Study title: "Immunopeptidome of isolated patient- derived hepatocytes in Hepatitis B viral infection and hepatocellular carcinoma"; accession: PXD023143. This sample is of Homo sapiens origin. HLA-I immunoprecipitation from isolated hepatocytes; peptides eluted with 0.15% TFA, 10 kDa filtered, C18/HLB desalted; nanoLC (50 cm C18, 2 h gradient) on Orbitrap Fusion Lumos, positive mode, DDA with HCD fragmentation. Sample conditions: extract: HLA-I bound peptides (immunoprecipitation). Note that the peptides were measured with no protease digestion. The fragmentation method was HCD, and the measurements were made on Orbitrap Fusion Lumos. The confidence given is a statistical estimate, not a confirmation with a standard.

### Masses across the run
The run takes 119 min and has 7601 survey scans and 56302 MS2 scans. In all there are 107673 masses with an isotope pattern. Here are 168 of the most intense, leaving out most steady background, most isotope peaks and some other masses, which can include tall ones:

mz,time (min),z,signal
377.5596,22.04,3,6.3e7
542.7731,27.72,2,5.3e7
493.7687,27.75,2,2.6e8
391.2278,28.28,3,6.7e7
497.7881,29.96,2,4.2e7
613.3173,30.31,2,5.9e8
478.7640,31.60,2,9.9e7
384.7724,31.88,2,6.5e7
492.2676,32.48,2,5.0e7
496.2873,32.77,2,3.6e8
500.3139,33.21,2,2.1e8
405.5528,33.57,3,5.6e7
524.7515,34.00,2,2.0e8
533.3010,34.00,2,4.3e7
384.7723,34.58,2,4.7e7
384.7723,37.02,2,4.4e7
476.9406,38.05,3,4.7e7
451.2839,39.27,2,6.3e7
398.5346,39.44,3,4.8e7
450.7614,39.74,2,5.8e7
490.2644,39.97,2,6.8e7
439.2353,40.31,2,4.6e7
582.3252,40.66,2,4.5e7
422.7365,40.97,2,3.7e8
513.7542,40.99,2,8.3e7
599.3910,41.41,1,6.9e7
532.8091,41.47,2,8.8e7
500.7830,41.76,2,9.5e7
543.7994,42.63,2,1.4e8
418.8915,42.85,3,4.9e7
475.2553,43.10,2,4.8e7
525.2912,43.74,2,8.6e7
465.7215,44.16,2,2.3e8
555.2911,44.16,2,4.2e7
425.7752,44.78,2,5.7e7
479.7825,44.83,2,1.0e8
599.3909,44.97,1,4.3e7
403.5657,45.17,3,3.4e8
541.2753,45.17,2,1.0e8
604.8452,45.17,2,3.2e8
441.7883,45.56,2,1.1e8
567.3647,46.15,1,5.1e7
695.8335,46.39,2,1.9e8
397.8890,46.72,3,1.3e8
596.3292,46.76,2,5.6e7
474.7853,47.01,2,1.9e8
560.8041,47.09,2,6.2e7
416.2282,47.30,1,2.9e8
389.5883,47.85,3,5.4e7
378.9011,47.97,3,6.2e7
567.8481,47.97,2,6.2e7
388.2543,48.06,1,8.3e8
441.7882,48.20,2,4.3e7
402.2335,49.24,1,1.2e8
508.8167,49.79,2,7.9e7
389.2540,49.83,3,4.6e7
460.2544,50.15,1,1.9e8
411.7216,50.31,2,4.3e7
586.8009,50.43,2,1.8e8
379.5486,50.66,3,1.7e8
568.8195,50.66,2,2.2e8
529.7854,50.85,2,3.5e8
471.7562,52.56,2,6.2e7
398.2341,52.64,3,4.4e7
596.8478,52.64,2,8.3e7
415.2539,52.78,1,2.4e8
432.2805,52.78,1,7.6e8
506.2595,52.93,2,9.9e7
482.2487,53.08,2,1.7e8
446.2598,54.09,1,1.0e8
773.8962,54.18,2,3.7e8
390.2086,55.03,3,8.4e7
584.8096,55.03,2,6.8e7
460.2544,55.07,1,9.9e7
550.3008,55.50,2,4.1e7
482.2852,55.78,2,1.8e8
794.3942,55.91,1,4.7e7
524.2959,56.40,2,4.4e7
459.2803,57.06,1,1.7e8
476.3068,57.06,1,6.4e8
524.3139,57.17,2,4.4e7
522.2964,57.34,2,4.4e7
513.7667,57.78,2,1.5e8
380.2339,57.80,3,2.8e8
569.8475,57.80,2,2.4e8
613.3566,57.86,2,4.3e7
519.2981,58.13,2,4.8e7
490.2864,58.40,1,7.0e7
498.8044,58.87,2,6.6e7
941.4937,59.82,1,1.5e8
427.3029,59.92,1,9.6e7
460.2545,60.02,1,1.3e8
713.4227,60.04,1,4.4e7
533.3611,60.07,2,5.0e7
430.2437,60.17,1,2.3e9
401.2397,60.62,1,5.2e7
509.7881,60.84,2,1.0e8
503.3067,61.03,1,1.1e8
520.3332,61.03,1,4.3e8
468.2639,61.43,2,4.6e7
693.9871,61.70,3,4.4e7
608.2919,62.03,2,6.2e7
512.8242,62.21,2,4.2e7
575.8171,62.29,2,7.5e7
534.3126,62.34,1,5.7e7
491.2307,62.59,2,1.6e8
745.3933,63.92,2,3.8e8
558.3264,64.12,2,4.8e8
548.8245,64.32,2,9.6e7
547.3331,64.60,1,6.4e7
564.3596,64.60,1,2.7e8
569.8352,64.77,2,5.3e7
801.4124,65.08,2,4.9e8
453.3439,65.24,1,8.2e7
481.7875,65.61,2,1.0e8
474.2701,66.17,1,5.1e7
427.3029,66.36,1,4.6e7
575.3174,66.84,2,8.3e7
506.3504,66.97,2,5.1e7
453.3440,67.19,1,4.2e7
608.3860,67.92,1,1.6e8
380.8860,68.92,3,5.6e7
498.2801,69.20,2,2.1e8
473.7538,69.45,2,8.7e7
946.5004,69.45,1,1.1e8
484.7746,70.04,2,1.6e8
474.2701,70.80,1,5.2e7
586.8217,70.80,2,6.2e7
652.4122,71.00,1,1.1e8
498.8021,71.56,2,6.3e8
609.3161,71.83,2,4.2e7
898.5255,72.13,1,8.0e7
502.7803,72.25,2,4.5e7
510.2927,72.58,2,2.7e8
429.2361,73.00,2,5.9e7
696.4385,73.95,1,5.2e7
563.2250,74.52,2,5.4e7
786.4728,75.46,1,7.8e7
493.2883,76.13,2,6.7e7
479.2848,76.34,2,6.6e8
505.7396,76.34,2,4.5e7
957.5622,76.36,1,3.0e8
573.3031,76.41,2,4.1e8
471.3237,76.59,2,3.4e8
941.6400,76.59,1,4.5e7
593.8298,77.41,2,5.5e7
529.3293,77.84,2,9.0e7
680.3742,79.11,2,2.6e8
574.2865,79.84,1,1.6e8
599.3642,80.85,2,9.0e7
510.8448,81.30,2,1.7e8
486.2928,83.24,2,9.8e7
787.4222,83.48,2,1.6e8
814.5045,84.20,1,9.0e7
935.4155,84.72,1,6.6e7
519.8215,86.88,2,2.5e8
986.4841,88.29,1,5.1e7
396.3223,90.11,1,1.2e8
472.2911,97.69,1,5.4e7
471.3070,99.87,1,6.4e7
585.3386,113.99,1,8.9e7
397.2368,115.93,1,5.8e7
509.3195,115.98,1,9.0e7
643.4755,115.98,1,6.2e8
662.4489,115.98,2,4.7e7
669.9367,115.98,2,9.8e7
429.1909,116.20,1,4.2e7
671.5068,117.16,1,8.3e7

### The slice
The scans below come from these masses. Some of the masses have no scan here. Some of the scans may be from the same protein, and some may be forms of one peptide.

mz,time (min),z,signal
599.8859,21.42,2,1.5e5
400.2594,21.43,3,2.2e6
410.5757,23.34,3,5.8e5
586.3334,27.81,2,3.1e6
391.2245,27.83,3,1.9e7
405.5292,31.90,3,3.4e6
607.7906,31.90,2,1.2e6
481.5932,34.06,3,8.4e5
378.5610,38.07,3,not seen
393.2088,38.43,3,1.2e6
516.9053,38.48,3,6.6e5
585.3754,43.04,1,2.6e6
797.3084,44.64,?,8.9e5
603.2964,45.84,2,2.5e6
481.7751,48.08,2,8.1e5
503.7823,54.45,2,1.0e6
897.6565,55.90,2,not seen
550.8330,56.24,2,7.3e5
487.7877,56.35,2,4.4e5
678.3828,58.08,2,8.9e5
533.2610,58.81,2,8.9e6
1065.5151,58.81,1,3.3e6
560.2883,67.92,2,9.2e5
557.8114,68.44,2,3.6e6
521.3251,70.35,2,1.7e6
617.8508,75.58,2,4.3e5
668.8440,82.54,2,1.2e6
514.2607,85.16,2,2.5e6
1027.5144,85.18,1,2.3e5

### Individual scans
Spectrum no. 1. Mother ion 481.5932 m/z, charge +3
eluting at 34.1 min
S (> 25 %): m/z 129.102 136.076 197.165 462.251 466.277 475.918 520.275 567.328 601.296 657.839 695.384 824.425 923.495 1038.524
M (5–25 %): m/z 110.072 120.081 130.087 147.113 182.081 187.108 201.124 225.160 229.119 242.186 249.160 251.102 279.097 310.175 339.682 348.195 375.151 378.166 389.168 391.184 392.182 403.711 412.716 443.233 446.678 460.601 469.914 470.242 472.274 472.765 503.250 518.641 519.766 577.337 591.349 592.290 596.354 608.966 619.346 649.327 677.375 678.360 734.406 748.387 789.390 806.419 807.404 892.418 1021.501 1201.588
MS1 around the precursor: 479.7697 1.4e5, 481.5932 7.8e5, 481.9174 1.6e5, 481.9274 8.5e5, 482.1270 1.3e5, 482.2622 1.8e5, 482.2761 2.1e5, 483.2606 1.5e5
Peptide: KIYDVEQTRYK (confidence 99%)
Source protein: Ras GTPase-activating-like protein IQGAP2 (IQGAP2, Q13576)
Annotation: 129.10 (y1-H2O) | 130.09 (y1-NH3) | 136.08 (imm. Y) | 147.11 (y1) | 201.12 (int. VE-CO) | 225.16 (b2-NH3) | 229.12 (int. VE) | 242.19 (b2) | 251.10 (int. YD-CO) | 279.10 (int. YD) | 310.18 (y2) | 339.68 (y5-NH3 2+) | 348.20 (y5 2+) | 378.17 (int. YDV) | 392.18 (int. IYD) | 403.71 (y6-H2O 2+) | 412.72 (y6 2+) | 462.25 (y7 2+) | 466.28 (y3) | 475.92 (precursor-NH3 3+) | 503.25 (b4-NH3) | 519.77 (y8 2+) | 520.28 (b4) | 567.33 (y4) | 591.35 (a5) | 592.29 (y9-H2O 2+) | 601.30 (y9 2+) | 619.35 (b5) | 649.33 (y10-NH3 2+) | 657.84 (y10 2+) | 677.38 (y5-H2O) | 678.36 (y5-NH3) | 695.38 (y5) | 748.39 (b6) | 806.42 (y6-H2O) | 807.40 (y6-NH3) | 824.43 (y6) | 923.50 (y7) | 1021.50 (y8-NH3) | 1038.52 (y8) | 1201.59 (y9)

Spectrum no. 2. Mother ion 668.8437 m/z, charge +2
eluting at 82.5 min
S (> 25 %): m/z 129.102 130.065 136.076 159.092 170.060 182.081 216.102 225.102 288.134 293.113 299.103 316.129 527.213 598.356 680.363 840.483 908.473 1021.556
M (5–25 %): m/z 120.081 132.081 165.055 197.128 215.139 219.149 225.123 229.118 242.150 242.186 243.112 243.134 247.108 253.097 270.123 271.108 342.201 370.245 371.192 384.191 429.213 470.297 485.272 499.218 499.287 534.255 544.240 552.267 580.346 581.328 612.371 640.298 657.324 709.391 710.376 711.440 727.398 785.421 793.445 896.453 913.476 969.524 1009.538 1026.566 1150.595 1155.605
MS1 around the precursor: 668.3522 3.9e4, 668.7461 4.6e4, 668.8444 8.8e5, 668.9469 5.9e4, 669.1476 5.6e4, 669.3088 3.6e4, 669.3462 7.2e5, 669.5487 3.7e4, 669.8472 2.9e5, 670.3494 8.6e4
Peptide: WEIDLKQLEY (confidence 99%)
Source protein: Tyrosine aminotransferase (TAT, P17735)
Annotation: 136.08 (imm. Y) | 159.09 (imm. W) | 182.08 (y1) | 215.14 (int. EI-CO) | 225.12 (int. EI-H2O) | 229.12 (int. ID) | 242.15 (int. QL) | 242.19 (int. LK) | 243.13 (int. EI) | 288.13 (a2) | 293.11 (y2-H2O) | 316.13 (b2) | 342.20 (int. IDL) | 370.25 (int. LKQ) | 371.19 (int. QLE) | 429.21 (b3) | 470.30 (int. IDLK) | 485.27 (int. DLKQ) | 499.29 (int. KQLE) | 534.26 (y4-H2O) | 544.24 (b4) | 552.27 (y4) | 657.32 (b5) | 680.36 (y5) | 785.42 (b6) | 793.45 (y6) | 896.45 (b7-NH3) | 908.47 (y7) | 913.48 (b7) | 1009.54 (b8-NH3) | 1021.56 (y8) | 1026.57 (b8) | 1150.60 (y9) | 1155.61 (b9)

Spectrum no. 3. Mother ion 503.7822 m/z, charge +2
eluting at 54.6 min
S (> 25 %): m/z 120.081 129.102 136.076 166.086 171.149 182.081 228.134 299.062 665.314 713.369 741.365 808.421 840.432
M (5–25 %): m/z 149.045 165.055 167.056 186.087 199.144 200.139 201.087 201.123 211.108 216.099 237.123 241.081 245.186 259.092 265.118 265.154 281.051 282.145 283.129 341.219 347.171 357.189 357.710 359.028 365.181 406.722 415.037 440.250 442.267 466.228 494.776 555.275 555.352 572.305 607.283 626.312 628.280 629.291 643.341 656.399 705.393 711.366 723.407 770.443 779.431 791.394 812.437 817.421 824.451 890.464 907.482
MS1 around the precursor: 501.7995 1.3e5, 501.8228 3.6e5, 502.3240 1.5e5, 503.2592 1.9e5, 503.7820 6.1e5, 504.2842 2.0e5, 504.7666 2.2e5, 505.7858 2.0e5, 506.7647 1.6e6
Peptide: VVKDITNAF (confidence 99%)
Source protein: Protein prenyltransferase alpha subunit repeat-containing protein 1 (PTAR1, Q7Z6K3)
Annotation: 120.08 (imm. F) | 166.09 (y1) | 171.15 (a2) | 199.14 (b2) | 237.12 (y2) | 442.27 (b4) | 494.78 (precursor-H2O 2+) | 555.35 (b5) | 656.40 (b6) | 770.44 (b7) | 791.39 (y7-NH3) | 808.42 (y7) | 824.45 (b8-NH3) | 890.46 (y8-NH3) | 907.48 (y8)

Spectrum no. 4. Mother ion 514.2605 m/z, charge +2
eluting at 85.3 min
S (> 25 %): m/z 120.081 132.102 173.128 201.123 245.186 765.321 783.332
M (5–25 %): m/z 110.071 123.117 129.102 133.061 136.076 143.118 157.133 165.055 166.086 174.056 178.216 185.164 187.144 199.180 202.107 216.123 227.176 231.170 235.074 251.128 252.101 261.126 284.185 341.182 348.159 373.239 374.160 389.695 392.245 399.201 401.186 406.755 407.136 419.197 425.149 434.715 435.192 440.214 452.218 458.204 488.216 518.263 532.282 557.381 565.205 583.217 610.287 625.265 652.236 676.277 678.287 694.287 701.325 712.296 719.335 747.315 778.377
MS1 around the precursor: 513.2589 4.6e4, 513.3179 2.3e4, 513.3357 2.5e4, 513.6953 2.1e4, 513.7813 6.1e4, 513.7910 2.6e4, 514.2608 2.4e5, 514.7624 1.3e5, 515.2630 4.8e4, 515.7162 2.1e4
Peptide: M[Oxidation]LSSQYGLI (confidence 85%)
Source protein: Proton channel OTOP1 (OTOP1, Q7RTM1)
Annotation: 132.10 (y1) | 136.08 (imm. Y) | 227.18 (y2-H2O) | 245.19 (y2) | 261.13 (b2) | 348.16 (b3) | 435.19 (b4) | 719.34 (b7-CH4SO) | 765.32 (b7-H2O) | 783.33 (b7)

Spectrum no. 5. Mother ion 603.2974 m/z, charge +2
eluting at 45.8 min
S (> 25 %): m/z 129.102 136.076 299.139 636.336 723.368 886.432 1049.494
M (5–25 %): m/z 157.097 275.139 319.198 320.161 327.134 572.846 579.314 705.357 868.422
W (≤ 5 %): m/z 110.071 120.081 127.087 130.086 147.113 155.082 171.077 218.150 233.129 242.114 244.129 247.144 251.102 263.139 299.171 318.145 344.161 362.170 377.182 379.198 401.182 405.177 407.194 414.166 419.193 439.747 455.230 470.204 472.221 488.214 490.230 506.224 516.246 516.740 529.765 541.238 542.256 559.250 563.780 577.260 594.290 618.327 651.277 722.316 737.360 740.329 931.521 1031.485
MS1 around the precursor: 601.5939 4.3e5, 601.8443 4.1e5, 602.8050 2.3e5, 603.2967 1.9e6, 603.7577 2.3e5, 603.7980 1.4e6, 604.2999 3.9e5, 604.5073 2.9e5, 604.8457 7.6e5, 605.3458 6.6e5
Peptide: GVYYSGPYTAK (confidence 99%)
Source protein: Fibrinogen-like protein 1 (FGL1, Q08830)
Annotation: 127.09 (int. GP-CO) | 129.10 (a2) | 130.09 (y1-NH3) | 136.08 (imm. Y) | 147.11 (y1) | 155.08 (int. GP) | 157.10 (b2) | 218.15 (y2) | 242.11 (int. SGP) | 251.10 (int. YS) | 263.14 (int. VY) | 299.14 (int. YY-CO) | 318.15 (int. GPY) | 319.20 (y3) | 320.16 (b3) | 327.13 (int. YY) | 344.16 (int. PYT-H2O) | 362.17 (int. PYT) | 405.18 (int. YSGP) | 414.17 (int. YYS) | 419.19 (int. GPYT) | 516.25 (y9-H2O 2+) | 516.74 (y9-NH3 2+) | 579.31 (y5) | 594.29 (precursor-H2O 2+) | 618.33 (y6-H2O) | 636.34 (y6) | 705.36 (y7-H2O) | 723.37 (y7) | 868.42 (y8-H2O) | 886.43 (y8) | 1031.49 (y9-H2O) | 1049.49 (y9)

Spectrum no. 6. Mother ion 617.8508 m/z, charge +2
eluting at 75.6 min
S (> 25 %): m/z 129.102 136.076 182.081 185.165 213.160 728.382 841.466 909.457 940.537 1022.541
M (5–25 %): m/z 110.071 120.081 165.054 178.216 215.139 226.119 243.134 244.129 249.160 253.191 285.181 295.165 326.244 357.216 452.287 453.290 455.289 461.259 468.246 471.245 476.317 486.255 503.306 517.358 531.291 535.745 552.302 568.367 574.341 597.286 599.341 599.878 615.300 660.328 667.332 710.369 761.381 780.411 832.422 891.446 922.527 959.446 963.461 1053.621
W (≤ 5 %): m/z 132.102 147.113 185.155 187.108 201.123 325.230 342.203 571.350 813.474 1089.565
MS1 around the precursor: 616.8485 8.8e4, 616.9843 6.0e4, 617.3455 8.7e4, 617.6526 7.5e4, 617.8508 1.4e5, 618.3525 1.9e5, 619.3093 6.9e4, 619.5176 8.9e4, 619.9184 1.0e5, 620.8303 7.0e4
Peptide: LVIELDKELY (confidence 99%)
Source protein: SWI/SNF-related matrix-associated actin-dependent regulator of chromatin subfamily D member 2 (SMARCD2, Q92925)
Annotation: 136.08 (imm. Y) | 182.08 (y1) | 185.17 (a2) | 213.16 (b2) | 215.14 (int. IE-CO) | 243.13 (int. IE) | 244.13 (int. DK) | 295.17 (y2) | 326.24 (b3) | 342.20 (int. VIE) | 357.22 (int. LDK) | 455.29 (b4) | 471.25 (int. IELD) | 486.26 (int. ELDK) | 552.30 (y4) | 568.37 (b5) | 667.33 (y5) | 780.41 (y6) | 891.45 (y7-H2O) | 909.46 (y7) | 922.53 (b8-H2O) | 940.54 (b8) | 1022.54 (y8) | 1053.62 (b9)

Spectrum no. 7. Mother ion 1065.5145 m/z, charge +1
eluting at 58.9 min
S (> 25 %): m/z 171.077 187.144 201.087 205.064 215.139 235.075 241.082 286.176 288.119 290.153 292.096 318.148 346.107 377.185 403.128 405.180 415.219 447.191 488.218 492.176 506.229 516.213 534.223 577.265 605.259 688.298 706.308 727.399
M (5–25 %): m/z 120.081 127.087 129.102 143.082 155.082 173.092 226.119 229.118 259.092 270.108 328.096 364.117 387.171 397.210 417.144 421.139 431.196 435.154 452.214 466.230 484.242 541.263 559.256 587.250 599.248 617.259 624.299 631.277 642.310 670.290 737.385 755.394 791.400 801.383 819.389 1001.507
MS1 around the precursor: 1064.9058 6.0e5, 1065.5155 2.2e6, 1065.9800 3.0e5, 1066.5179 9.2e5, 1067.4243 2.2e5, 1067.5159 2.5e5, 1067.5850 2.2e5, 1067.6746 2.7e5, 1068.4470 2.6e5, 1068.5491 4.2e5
Peptide: TLAESM[Oxidation]GIEV (confidence 99%)
Source protein: Tyrosine aminotransferase (TAT, P17735)
Annotation: 187.14 (a2) | 215.14 (b2) | 229.12 (y2-H2O) | 286.18 (b3) | 415.22 (b4) | 484.24 (b5-H2O) | 631.28 (b6-H2O) | 642.31 (b7-CH4SO) | 688.30 (b7-H2O) | 706.31 (b7) | 755.39 (b8-CH4SO) | 791.40 (a8) | 801.38 (b8-H2O) | 819.39 (b8)

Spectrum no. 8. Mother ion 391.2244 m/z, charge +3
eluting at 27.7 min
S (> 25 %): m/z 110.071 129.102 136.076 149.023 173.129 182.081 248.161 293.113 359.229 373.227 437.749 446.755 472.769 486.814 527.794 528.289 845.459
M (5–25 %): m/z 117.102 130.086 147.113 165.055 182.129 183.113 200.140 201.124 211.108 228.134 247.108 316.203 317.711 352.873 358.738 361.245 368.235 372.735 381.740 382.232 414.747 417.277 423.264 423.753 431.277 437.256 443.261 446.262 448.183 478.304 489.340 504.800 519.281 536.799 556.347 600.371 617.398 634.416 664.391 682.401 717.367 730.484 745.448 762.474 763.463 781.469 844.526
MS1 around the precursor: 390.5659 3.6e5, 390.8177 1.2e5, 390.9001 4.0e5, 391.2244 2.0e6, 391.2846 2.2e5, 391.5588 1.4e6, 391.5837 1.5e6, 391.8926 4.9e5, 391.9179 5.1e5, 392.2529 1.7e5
Peptide: VQVKRIHEY (confidence 99%)
Source protein: Glycogen phosphorylase, liver form (PYGL, P06737)
Annotation: 110.07 (imm. H) | 136.08 (imm. Y) | 182.08 (y1) | 200.14 (a2) | 211.11 (b2-NH3) | 228.13 (b2) | 293.11 (y2-H2O) | 431.28 (b7 2+) | 448.18 (y3) | 472.77 (y7 2+) | 527.79 (y8-H2O 2+) | 528.29 (y8-NH3 2+) | 536.80 (y8 2+) | 717.37 (y5) | 845.46 (y6)

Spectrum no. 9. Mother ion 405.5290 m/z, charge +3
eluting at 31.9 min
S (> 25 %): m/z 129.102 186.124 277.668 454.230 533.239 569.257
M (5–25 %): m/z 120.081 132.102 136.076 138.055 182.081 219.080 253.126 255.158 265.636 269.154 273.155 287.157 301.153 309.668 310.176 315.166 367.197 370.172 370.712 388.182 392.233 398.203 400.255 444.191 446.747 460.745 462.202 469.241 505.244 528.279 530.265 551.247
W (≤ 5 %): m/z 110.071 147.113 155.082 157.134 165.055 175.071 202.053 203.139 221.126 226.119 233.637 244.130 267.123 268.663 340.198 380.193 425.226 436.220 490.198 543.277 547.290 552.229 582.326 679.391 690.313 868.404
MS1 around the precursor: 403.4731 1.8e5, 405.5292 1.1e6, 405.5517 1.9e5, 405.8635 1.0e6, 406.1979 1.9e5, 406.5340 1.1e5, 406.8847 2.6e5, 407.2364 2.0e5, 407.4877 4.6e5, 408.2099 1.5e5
Peptide: AM[Oxidation]KDALDSGKY (confidence 99%)
Source protein: Tyrosine aminotransferase (TAT, P17735)
Annotation: 136.08 (imm. Y) | 155.08 (b2-CH4SO) | 182.08 (y1) | 219.08 (b2) | 267.12 (b5 2+) | 273.16 (int. SGK) | 310.18 (y2) | 315.17 (int. KDA) | 367.20 (y3) | 388.18 (int. DSGK) | 398.20 (b4-CH4SO) | 436.22 (y4-H2O) | 444.19 (b4-H2O) | 454.23 (y4) | 462.20 (b4) | 469.24 (b5-CH4SO) | 505.24 (a5) | 533.24 (b5) | 551.25 (y5-H2O) | 552.23 (y5-NH3) | 569.26 (y5) | 582.33 (b6-CH4SO) | 868.40 (y8)

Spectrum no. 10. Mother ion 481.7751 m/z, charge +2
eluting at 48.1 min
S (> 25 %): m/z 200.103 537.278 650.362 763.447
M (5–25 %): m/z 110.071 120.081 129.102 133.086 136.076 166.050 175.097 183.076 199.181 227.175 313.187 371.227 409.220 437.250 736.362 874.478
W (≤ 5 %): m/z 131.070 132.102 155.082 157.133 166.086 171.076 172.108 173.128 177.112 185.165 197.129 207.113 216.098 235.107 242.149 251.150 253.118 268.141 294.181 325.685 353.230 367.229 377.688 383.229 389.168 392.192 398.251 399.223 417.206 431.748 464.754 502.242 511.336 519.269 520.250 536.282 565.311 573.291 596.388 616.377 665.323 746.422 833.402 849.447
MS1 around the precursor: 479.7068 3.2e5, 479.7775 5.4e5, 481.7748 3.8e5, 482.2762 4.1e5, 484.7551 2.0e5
Peptide: AQIIQRSF (confidence 99%)
Source protein: RNA-binding protein 7 (RBM7, Q9Y580)
Annotation: 120.08 (imm. F) | 166.09 (y1) | 172.11 (a2) | 183.08 (b2-NH3) | 199.18 (int. II-CO) | 200.10 (b2) | 227.18 (int. II) | 235.11 (y2-H2O) | 242.15 (int. QI) | 253.12 (y2) | 313.19 (b3) | 325.69 (y5 2+) | 392.19 (y3-NH3) | 398.25 (int. IQR) | 409.22 (y3) | 437.25 (y7-H2O 2+) | 511.34 (int. IIQR) | 519.27 (y4-H2O) | 520.25 (y4-NH3) | 537.28 (y4) | 650.36 (y5) | 746.42 (y6-NH3) | 763.45 (y6) | 874.48 (y7-NH3)

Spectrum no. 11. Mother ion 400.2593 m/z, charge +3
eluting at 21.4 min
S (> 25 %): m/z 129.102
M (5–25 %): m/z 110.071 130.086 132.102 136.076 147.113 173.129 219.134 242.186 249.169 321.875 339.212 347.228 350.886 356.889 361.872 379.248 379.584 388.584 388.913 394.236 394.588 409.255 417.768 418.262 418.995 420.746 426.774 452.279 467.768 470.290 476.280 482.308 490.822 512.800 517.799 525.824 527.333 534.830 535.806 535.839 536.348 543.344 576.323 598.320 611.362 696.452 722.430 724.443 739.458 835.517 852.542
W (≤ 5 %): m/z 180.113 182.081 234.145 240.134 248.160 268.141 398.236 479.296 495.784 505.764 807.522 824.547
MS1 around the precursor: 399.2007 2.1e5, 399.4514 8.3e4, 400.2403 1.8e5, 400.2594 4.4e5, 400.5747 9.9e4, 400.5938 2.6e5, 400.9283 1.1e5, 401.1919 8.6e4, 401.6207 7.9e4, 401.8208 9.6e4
Peptide: KQRPTKLKSL (confidence 99%)
Source protein: 2'-5'-oligoadenylate synthase 1 (OAS1, P00973)
Annotation: 132.10 (y1) | 219.13 (y2) | 240.13 (b2-NH3) | 347.23 (y3) | 394.59 (precursor-NH3 3+) | 417.77 (b7-H2O 2+) | 418.26 (b7-NH3 2+) | 426.77 (b7 2+) | 482.31 (b8-NH3 2+) | 490.82 (b8 2+) | 525.82 (b9-NH3 2+) | 535.84 (y9 2+) | 611.36 (b5) | 722.43 (b6-NH3) | 739.46 (b6) | 824.55 (a7) | 835.52 (b7-NH3) | 852.54 (b7)

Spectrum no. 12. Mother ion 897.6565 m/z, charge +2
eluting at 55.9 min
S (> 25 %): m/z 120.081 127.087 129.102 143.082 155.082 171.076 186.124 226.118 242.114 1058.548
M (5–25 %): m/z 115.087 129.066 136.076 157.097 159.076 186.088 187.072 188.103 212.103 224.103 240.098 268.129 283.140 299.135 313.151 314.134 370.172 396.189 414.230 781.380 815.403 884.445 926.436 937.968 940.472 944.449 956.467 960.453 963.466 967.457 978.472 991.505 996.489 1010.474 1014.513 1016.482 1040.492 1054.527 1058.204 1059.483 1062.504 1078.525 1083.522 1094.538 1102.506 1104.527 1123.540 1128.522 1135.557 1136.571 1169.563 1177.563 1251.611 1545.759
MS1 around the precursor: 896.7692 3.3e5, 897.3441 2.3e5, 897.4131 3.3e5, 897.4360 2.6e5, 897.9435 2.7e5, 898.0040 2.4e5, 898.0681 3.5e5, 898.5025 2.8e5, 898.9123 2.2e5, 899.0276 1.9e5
Peptide: no reliable match

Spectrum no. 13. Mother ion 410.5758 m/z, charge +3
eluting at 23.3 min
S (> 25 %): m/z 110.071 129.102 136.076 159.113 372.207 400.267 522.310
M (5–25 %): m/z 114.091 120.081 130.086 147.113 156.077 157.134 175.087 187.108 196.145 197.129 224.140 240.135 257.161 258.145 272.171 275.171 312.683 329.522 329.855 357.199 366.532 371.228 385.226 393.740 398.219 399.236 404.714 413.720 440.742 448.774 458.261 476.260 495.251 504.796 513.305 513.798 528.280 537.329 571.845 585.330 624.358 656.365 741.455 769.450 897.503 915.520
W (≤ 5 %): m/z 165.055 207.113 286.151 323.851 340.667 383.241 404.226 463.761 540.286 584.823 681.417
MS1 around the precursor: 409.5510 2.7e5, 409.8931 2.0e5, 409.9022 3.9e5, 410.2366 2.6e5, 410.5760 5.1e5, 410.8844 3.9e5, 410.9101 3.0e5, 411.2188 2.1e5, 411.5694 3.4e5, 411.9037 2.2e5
Peptide: SVFSKRHLQK (confidence 99%)
Source protein: Tyrosine aminotransferase (TAT, P17735)
Annotation: 110.07 (imm. H) | 120.08 (imm. F) | 129.10 (y1-H2O) | 130.09 (y1-NH3) | 147.11 (y1) | 159.11 (a2) | 187.11 (b2) | 257.16 (y2-H2O) | 258.15 (y2-NH3) | 275.17 (y2) | 371.23 (y3-NH3) | 448.77 (y7 2+) | 513.31 (y8-H2O 2+) | 513.80 (y8-NH3 2+) | 522.31 (y8 2+) | 571.85 (y9 2+) | 681.42 (y5)

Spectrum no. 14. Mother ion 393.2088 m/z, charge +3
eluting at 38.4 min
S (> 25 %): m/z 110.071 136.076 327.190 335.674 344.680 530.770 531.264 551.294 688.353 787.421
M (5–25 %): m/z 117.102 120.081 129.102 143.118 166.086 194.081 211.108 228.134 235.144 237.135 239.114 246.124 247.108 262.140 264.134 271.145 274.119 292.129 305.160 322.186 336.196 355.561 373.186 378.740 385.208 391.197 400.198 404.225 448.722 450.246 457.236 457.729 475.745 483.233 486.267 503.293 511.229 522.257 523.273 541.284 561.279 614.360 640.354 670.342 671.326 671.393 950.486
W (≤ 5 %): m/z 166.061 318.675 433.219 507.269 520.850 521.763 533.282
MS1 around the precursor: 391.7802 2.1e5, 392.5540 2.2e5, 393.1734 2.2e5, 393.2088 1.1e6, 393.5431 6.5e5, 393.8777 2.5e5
Peptide: VQYVHTQRF (confidence 99%)
Source protein: Intermembrane lipid transfer protein VPS13D (VPS13D, Q5THJ4)
Annotation: 110.07 (imm. H) | 120.08 (imm. F) | 136.08 (imm. Y) | 166.09 (y1) | 211.11 (b2-NH3) | 228.13 (b2) | 237.14 (int. VH) | 239.11 (int. HT) | 264.13 (int. QY-CO) | 292.13 (int. QY) | 305.16 (y2-NH3) | 322.19 (y2) | 335.67 (y5-H2O 2+) | 344.68 (y5 2+) | 373.19 (b3-H2O) | 385.21 (y6-H2O 2+) | 391.20 (b3) | 400.20 (int. YVH) | 433.22 (y3-NH3) | 450.25 (y3) | 475.75 (y7 2+) | 523.27 (int. HTQR) | 530.77 (y8-H2O 2+) | 531.26 (y8-NH3 2+) | 533.28 (y4-H2O) | 551.29 (y4) | 670.34 (y5-H2O) | 671.33 (y5-NH3) | 688.35 (y5) | 787.42 (y6) | 950.49 (y7)

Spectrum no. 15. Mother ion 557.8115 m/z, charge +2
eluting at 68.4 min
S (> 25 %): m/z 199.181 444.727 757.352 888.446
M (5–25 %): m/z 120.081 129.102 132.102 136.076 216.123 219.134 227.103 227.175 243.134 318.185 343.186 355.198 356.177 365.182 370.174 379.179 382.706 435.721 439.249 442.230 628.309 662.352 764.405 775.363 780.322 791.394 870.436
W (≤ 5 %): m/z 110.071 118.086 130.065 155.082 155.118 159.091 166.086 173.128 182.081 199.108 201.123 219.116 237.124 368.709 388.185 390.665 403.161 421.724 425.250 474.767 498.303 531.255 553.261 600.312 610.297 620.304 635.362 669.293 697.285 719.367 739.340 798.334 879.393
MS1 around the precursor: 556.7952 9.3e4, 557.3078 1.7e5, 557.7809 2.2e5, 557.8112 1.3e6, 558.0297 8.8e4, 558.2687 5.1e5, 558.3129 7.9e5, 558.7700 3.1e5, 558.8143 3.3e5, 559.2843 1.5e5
Peptide: LLPEKSWEI (confidence 99%)
Source protein: Tyrosine aminotransferase (TAT, P17735)
Annotation: 132.10 (y1) | 159.09 (imm. W) | 199.11 (int. PE-CO) | 199.18 (a2) | 227.10 (int. PE) | 227.18 (b2) | 243.13 (y2-H2O) | 355.20 (int. PEK) | 403.16 (int. SWE) | 435.72 (y7-H2O 2+) | 442.23 (int. PEKS) | 444.73 (y7 2+) | 531.26 (int. EKSW) | 628.31 (int. PEKSW) | 662.35 (y5) | 757.35 (int. PEKSWE) | 791.39 (y6) | 870.44 (y7-H2O) | 888.45 (y7)

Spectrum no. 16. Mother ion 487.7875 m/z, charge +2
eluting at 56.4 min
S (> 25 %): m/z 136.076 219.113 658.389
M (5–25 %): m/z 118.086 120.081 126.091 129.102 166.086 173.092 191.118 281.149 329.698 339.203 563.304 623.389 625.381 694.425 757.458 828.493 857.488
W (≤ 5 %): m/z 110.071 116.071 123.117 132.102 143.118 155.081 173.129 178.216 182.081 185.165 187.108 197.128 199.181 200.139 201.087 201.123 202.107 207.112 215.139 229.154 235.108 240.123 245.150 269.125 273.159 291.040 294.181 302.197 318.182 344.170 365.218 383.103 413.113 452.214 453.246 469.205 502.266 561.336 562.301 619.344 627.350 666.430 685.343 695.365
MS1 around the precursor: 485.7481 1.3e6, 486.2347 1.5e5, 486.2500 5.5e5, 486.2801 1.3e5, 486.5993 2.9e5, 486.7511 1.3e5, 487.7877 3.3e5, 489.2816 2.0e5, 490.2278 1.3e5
Peptide: KLNPGIAYV (confidence 99%)
Source protein: TBC1 domain family member 13 (TBC1D13, Q9NVG8)
Annotation: 118.09 (y1) | 136.08 (imm. Y) | 281.15 (y2) | 339.20 (b3-NH3) | 619.34 (y6) | 623.39 (b6) | 666.43 (a7) | 694.43 (b7) | 857.49 (b8)

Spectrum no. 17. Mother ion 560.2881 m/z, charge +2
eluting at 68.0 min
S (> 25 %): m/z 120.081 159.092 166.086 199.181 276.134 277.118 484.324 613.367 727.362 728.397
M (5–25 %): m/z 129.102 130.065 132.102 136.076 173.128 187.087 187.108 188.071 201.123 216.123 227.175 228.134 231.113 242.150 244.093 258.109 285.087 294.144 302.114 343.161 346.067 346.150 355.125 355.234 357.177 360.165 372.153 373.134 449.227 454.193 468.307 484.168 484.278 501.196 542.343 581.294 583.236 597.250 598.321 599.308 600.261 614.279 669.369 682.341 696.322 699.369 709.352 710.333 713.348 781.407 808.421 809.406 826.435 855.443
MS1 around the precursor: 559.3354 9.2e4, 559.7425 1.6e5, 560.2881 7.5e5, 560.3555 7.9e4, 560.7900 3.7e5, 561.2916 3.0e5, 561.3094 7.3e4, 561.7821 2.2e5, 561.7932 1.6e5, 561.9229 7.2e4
Peptide: LLQENEVQF (confidence 98%)
Source protein: Fibrinogen-like protein 1 (FGL1, Q08830)
Annotation: 120.08 (imm. F) | 166.09 (y1) | 199.18 (a2) | 227.18 (b2) | 228.13 (int. VQ) | 242.15 (int. LQ) | 244.09 (int. EN) | 258.11 (int. QE) | 276.13 (y2-H2O) | 277.12 (y2-NH3) | 294.14 (y2) | 343.16 (int. NEV) | 355.13 (int. ENE-H2O) | 355.23 (b3) | 357.18 (int. EVQ) | 372.15 (int. QEN) | 373.13 (int. ENE) | 484.28 (b4) | 501.20 (int. QENE) | 581.29 (b5-NH3) | 598.32 (b5) | 699.37 (a6) | 709.35 (b6-H2O) | 710.33 (b6-NH3) | 727.36 (b6) | 808.42 (b7-H2O) | 809.41 (b7-NH3) | 826.44 (b7)

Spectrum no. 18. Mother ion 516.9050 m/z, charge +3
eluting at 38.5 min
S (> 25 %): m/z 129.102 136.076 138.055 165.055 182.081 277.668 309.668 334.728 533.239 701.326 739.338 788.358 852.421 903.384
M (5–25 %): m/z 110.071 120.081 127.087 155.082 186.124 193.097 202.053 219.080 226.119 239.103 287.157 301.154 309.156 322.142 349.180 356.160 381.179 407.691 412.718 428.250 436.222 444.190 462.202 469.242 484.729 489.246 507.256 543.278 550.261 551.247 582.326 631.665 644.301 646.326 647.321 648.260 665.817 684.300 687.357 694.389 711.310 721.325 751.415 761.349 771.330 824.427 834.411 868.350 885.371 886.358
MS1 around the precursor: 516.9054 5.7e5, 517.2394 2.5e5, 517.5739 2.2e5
Against scan 9, the neutral mass is about 334.13 Da heavier. The peaks in common include that scan's b2, b4, b5 and y1. Moved by the same mass: that scan's y2 to 644.30 (y5 here), y3 to 701.33 (y6 here), y4 to 788.36 (y7 here), y5 to 903.38 (y8 here).
Peptide: AM[Oxidation]KDALDSGKYNGY (confidence 99%)
Source protein: Tyrosine aminotransferase (TAT, P17735)
Annotation: 136.08 (imm. Y) | 155.08 (b2-CH4SO) | 182.08 (y1) | 186.12 (int. GK) | 219.08 (b2) | 239.10 (y2) | 381.18 (b7 2+) | 428.25 (int. KDAL) | 436.22 (int. SGKY) | 444.19 (b4-H2O) | 462.20 (b4) | 469.24 (b5-CH4SO) | 533.24 (b5) | 582.33 (b6-CH4SO) | 644.30 (y5) | 646.33 (b6) | 665.82 (y12 2+) | 684.30 (y6-NH3) | 701.33 (y6) | 739.34 (y13 2+) | 761.35 (b7) | 771.33 (y7-NH3) | 788.36 (y7) | 885.37 (y8-H2O) | 886.36 (y8-NH3) | 903.38 (y8)

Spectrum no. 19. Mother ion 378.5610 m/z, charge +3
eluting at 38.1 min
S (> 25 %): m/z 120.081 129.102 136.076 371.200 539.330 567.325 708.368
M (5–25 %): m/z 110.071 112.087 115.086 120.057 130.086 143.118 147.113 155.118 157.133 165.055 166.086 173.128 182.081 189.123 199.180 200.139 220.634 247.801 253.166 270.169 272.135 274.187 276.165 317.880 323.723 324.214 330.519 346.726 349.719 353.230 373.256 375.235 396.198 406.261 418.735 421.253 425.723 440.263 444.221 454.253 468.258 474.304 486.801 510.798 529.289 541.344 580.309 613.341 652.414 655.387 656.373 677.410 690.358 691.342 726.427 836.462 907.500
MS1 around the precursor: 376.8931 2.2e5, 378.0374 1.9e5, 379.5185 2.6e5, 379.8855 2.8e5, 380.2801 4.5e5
Peptide: ILAKQRELY (confidence 99%)
Source protein: TBC1 domain family member 13 (TBC1D13, Q9NVG8)
Annotation: 112.09 (imm. R-NH3) | 136.08 (imm. Y) | 182.08 (y1) | 199.18 (a2) | 418.74 (y6 2+) | 454.25 (y7 2+) | 510.80 (y8 2+) | 580.31 (y4) | 690.36 (y5-H2O) | 691.34 (y5-NH3) | 708.37 (y5) | 836.46 (y6) | 907.50 (y7)

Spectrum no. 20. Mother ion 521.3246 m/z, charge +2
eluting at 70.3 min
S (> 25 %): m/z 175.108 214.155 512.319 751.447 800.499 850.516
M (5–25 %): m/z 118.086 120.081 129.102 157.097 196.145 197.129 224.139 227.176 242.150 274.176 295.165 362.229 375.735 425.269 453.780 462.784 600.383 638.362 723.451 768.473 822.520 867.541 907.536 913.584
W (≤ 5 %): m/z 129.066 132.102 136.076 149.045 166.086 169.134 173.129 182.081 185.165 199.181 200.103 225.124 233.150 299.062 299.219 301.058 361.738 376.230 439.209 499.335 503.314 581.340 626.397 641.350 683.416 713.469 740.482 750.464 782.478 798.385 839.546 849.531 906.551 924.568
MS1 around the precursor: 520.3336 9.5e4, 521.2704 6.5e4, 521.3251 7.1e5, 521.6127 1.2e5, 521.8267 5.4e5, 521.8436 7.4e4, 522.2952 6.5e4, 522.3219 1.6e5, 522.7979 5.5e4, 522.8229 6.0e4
Peptide: QISIRGIVGV (confidence 99%)
Source protein: Glycogen phosphorylase, liver form (PYGL, P06737)
Annotation: 118.09 (y1) | 157.10 (y2-H2O) | 175.11 (y2) | 214.16 (a2) | 224.14 (b2-H2O) | 225.12 (b2-NH3) | 242.15 (b2) | 274.18 (y3) | 375.74 (b7-H2O 2+) | 376.23 (b7-NH3 2+) | 425.27 (b8-H2O 2+) | 453.78 (b9-H2O 2+) | 462.78 (b9 2+) | 512.32 (precursor-H2O 2+) | 581.34 (b5-NH3) | 600.38 (y6) | 638.36 (b6-NH3) | 713.47 (y7) | 740.48 (a7) | 750.46 (b7-H2O) | 751.45 (b7-NH3) | 768.47 (b7) | 800.50 (y8) | 839.55 (a8) | 849.53 (b8-H2O) | 850.52 (b8-NH3) | 867.54 (b8) | 906.55 (b9-H2O) | 907.54 (b9-NH3) | 913.58 (y9) | 924.57 (b9)

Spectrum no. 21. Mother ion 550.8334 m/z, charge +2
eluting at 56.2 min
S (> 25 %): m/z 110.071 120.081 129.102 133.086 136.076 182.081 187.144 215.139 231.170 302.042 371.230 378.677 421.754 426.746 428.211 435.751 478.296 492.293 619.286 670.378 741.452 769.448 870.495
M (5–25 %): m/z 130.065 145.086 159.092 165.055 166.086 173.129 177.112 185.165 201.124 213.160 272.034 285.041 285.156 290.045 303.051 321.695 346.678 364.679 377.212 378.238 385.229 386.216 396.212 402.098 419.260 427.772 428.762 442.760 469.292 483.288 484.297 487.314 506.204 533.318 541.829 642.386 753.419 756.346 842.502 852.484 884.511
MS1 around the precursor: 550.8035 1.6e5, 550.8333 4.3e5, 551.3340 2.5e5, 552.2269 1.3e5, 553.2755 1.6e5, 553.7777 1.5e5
Peptide: RAKQWVTLV (confidence 85%)
Source protein: Ras GTPase-activating-like protein IQGAP2 (IQGAP2, Q13576)
Annotation: 159.09 (imm. W) | 213.16 (y2-H2O) | 231.17 (y2) | 385.23 (b6 2+) | 426.75 (b7-H2O 2+) | 435.75 (b7 2+) | 483.29 (b8-H2O 2+) | 484.30 (b4) | 492.29 (b8 2+) | 541.83 (precursor-H2O 2+) | 642.39 (a5) | 670.38 (b5) | 741.45 (a6) | 769.45 (b6) | 842.50 (a7) | 852.48 (b7-H2O) | 870.50 (b7)

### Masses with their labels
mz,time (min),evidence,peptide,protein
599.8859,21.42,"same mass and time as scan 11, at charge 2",KQRPTKLKSL,OAS1
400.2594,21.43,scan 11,KQRPTKLKSL,OAS1
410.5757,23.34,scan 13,SVFSKRHLQK,TAT
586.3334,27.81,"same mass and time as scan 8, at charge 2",VQVKRIHEY,PYGL
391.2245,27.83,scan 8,VQVKRIHEY,PYGL
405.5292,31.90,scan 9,AM[Oxidation]KDALDSGKY,TAT
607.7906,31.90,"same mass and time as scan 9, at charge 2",AM[Oxidation]KDALDSGKY,TAT
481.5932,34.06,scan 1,KIYDVEQTRYK,IQGAP2
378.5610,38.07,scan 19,ILAKQRELY,TBC1D13
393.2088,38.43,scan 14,VQYVHTQRF,VPS13D
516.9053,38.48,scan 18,AM[Oxidation]KDALDSGKYNGY,TAT
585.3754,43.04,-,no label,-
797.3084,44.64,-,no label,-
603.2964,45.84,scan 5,GVYYSGPYTAK,FGL1
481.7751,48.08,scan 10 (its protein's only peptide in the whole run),AQIIQRSF,RBM7 (rests on one peptide)
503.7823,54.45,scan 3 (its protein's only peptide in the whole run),VVKDITNAF,PTAR1 (rests on one peptide)
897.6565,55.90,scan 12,no label,-
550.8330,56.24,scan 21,RAKQWVTLV,IQGAP2
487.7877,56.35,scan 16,KLNPGIAYV,TBC1D13
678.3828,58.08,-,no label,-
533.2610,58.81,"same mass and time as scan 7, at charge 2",TLAESM[Oxidation]GIEV,TAT
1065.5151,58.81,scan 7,TLAESM[Oxidation]GIEV,TAT
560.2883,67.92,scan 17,LLQENEVQF,FGL1
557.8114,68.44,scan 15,LLPEKSWEI,TAT
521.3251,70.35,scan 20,QISIRGIVGV,PYGL
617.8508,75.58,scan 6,LVIELDKELY,SMARCD2
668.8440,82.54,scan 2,WEIDLKQLEY,TAT
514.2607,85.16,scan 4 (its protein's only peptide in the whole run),M[Oxidation]LSSQYGLI,OTOP1 (rests on one peptide)
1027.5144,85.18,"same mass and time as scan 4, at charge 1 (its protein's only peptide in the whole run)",M[Oxidation]LSSQYGLI,OTOP1 (rests on one peptide)

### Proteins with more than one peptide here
- Scans 1 and 21: 2 peptides of Ras GTPase-activating-like protein IQGAP2 (IQGAP2, Q13576). These scans cover residues 91-101 and 534-542 of its 1575 residues.
- Scans 2, 7, 9, 13, 15 and 18: 6 peptides of Tyrosine aminotransferase (TAT, P17735). These scans cover residues 96-109, 174-183, 188-203 and 223-232 of its 454 residues.
- Scans 5 and 17: 2 peptides of Fibrinogen-like protein 1 (FGL1, Q08830). These scans cover residues 54-62 and 268-278 of its 312 residues.
- Scans 8 and 20: 2 peptides of Glycogen phosphorylase, liver form (PYGL, P06737). These scans cover residues 13-22 and 566-574 of its 847 residues.
- Scans 16 and 19: 2 peptides of TBC1 domain family member 13 (TBC1D13, Q9NVG8). These scans cover residues 62-70 and 220-228 of its 400 residues.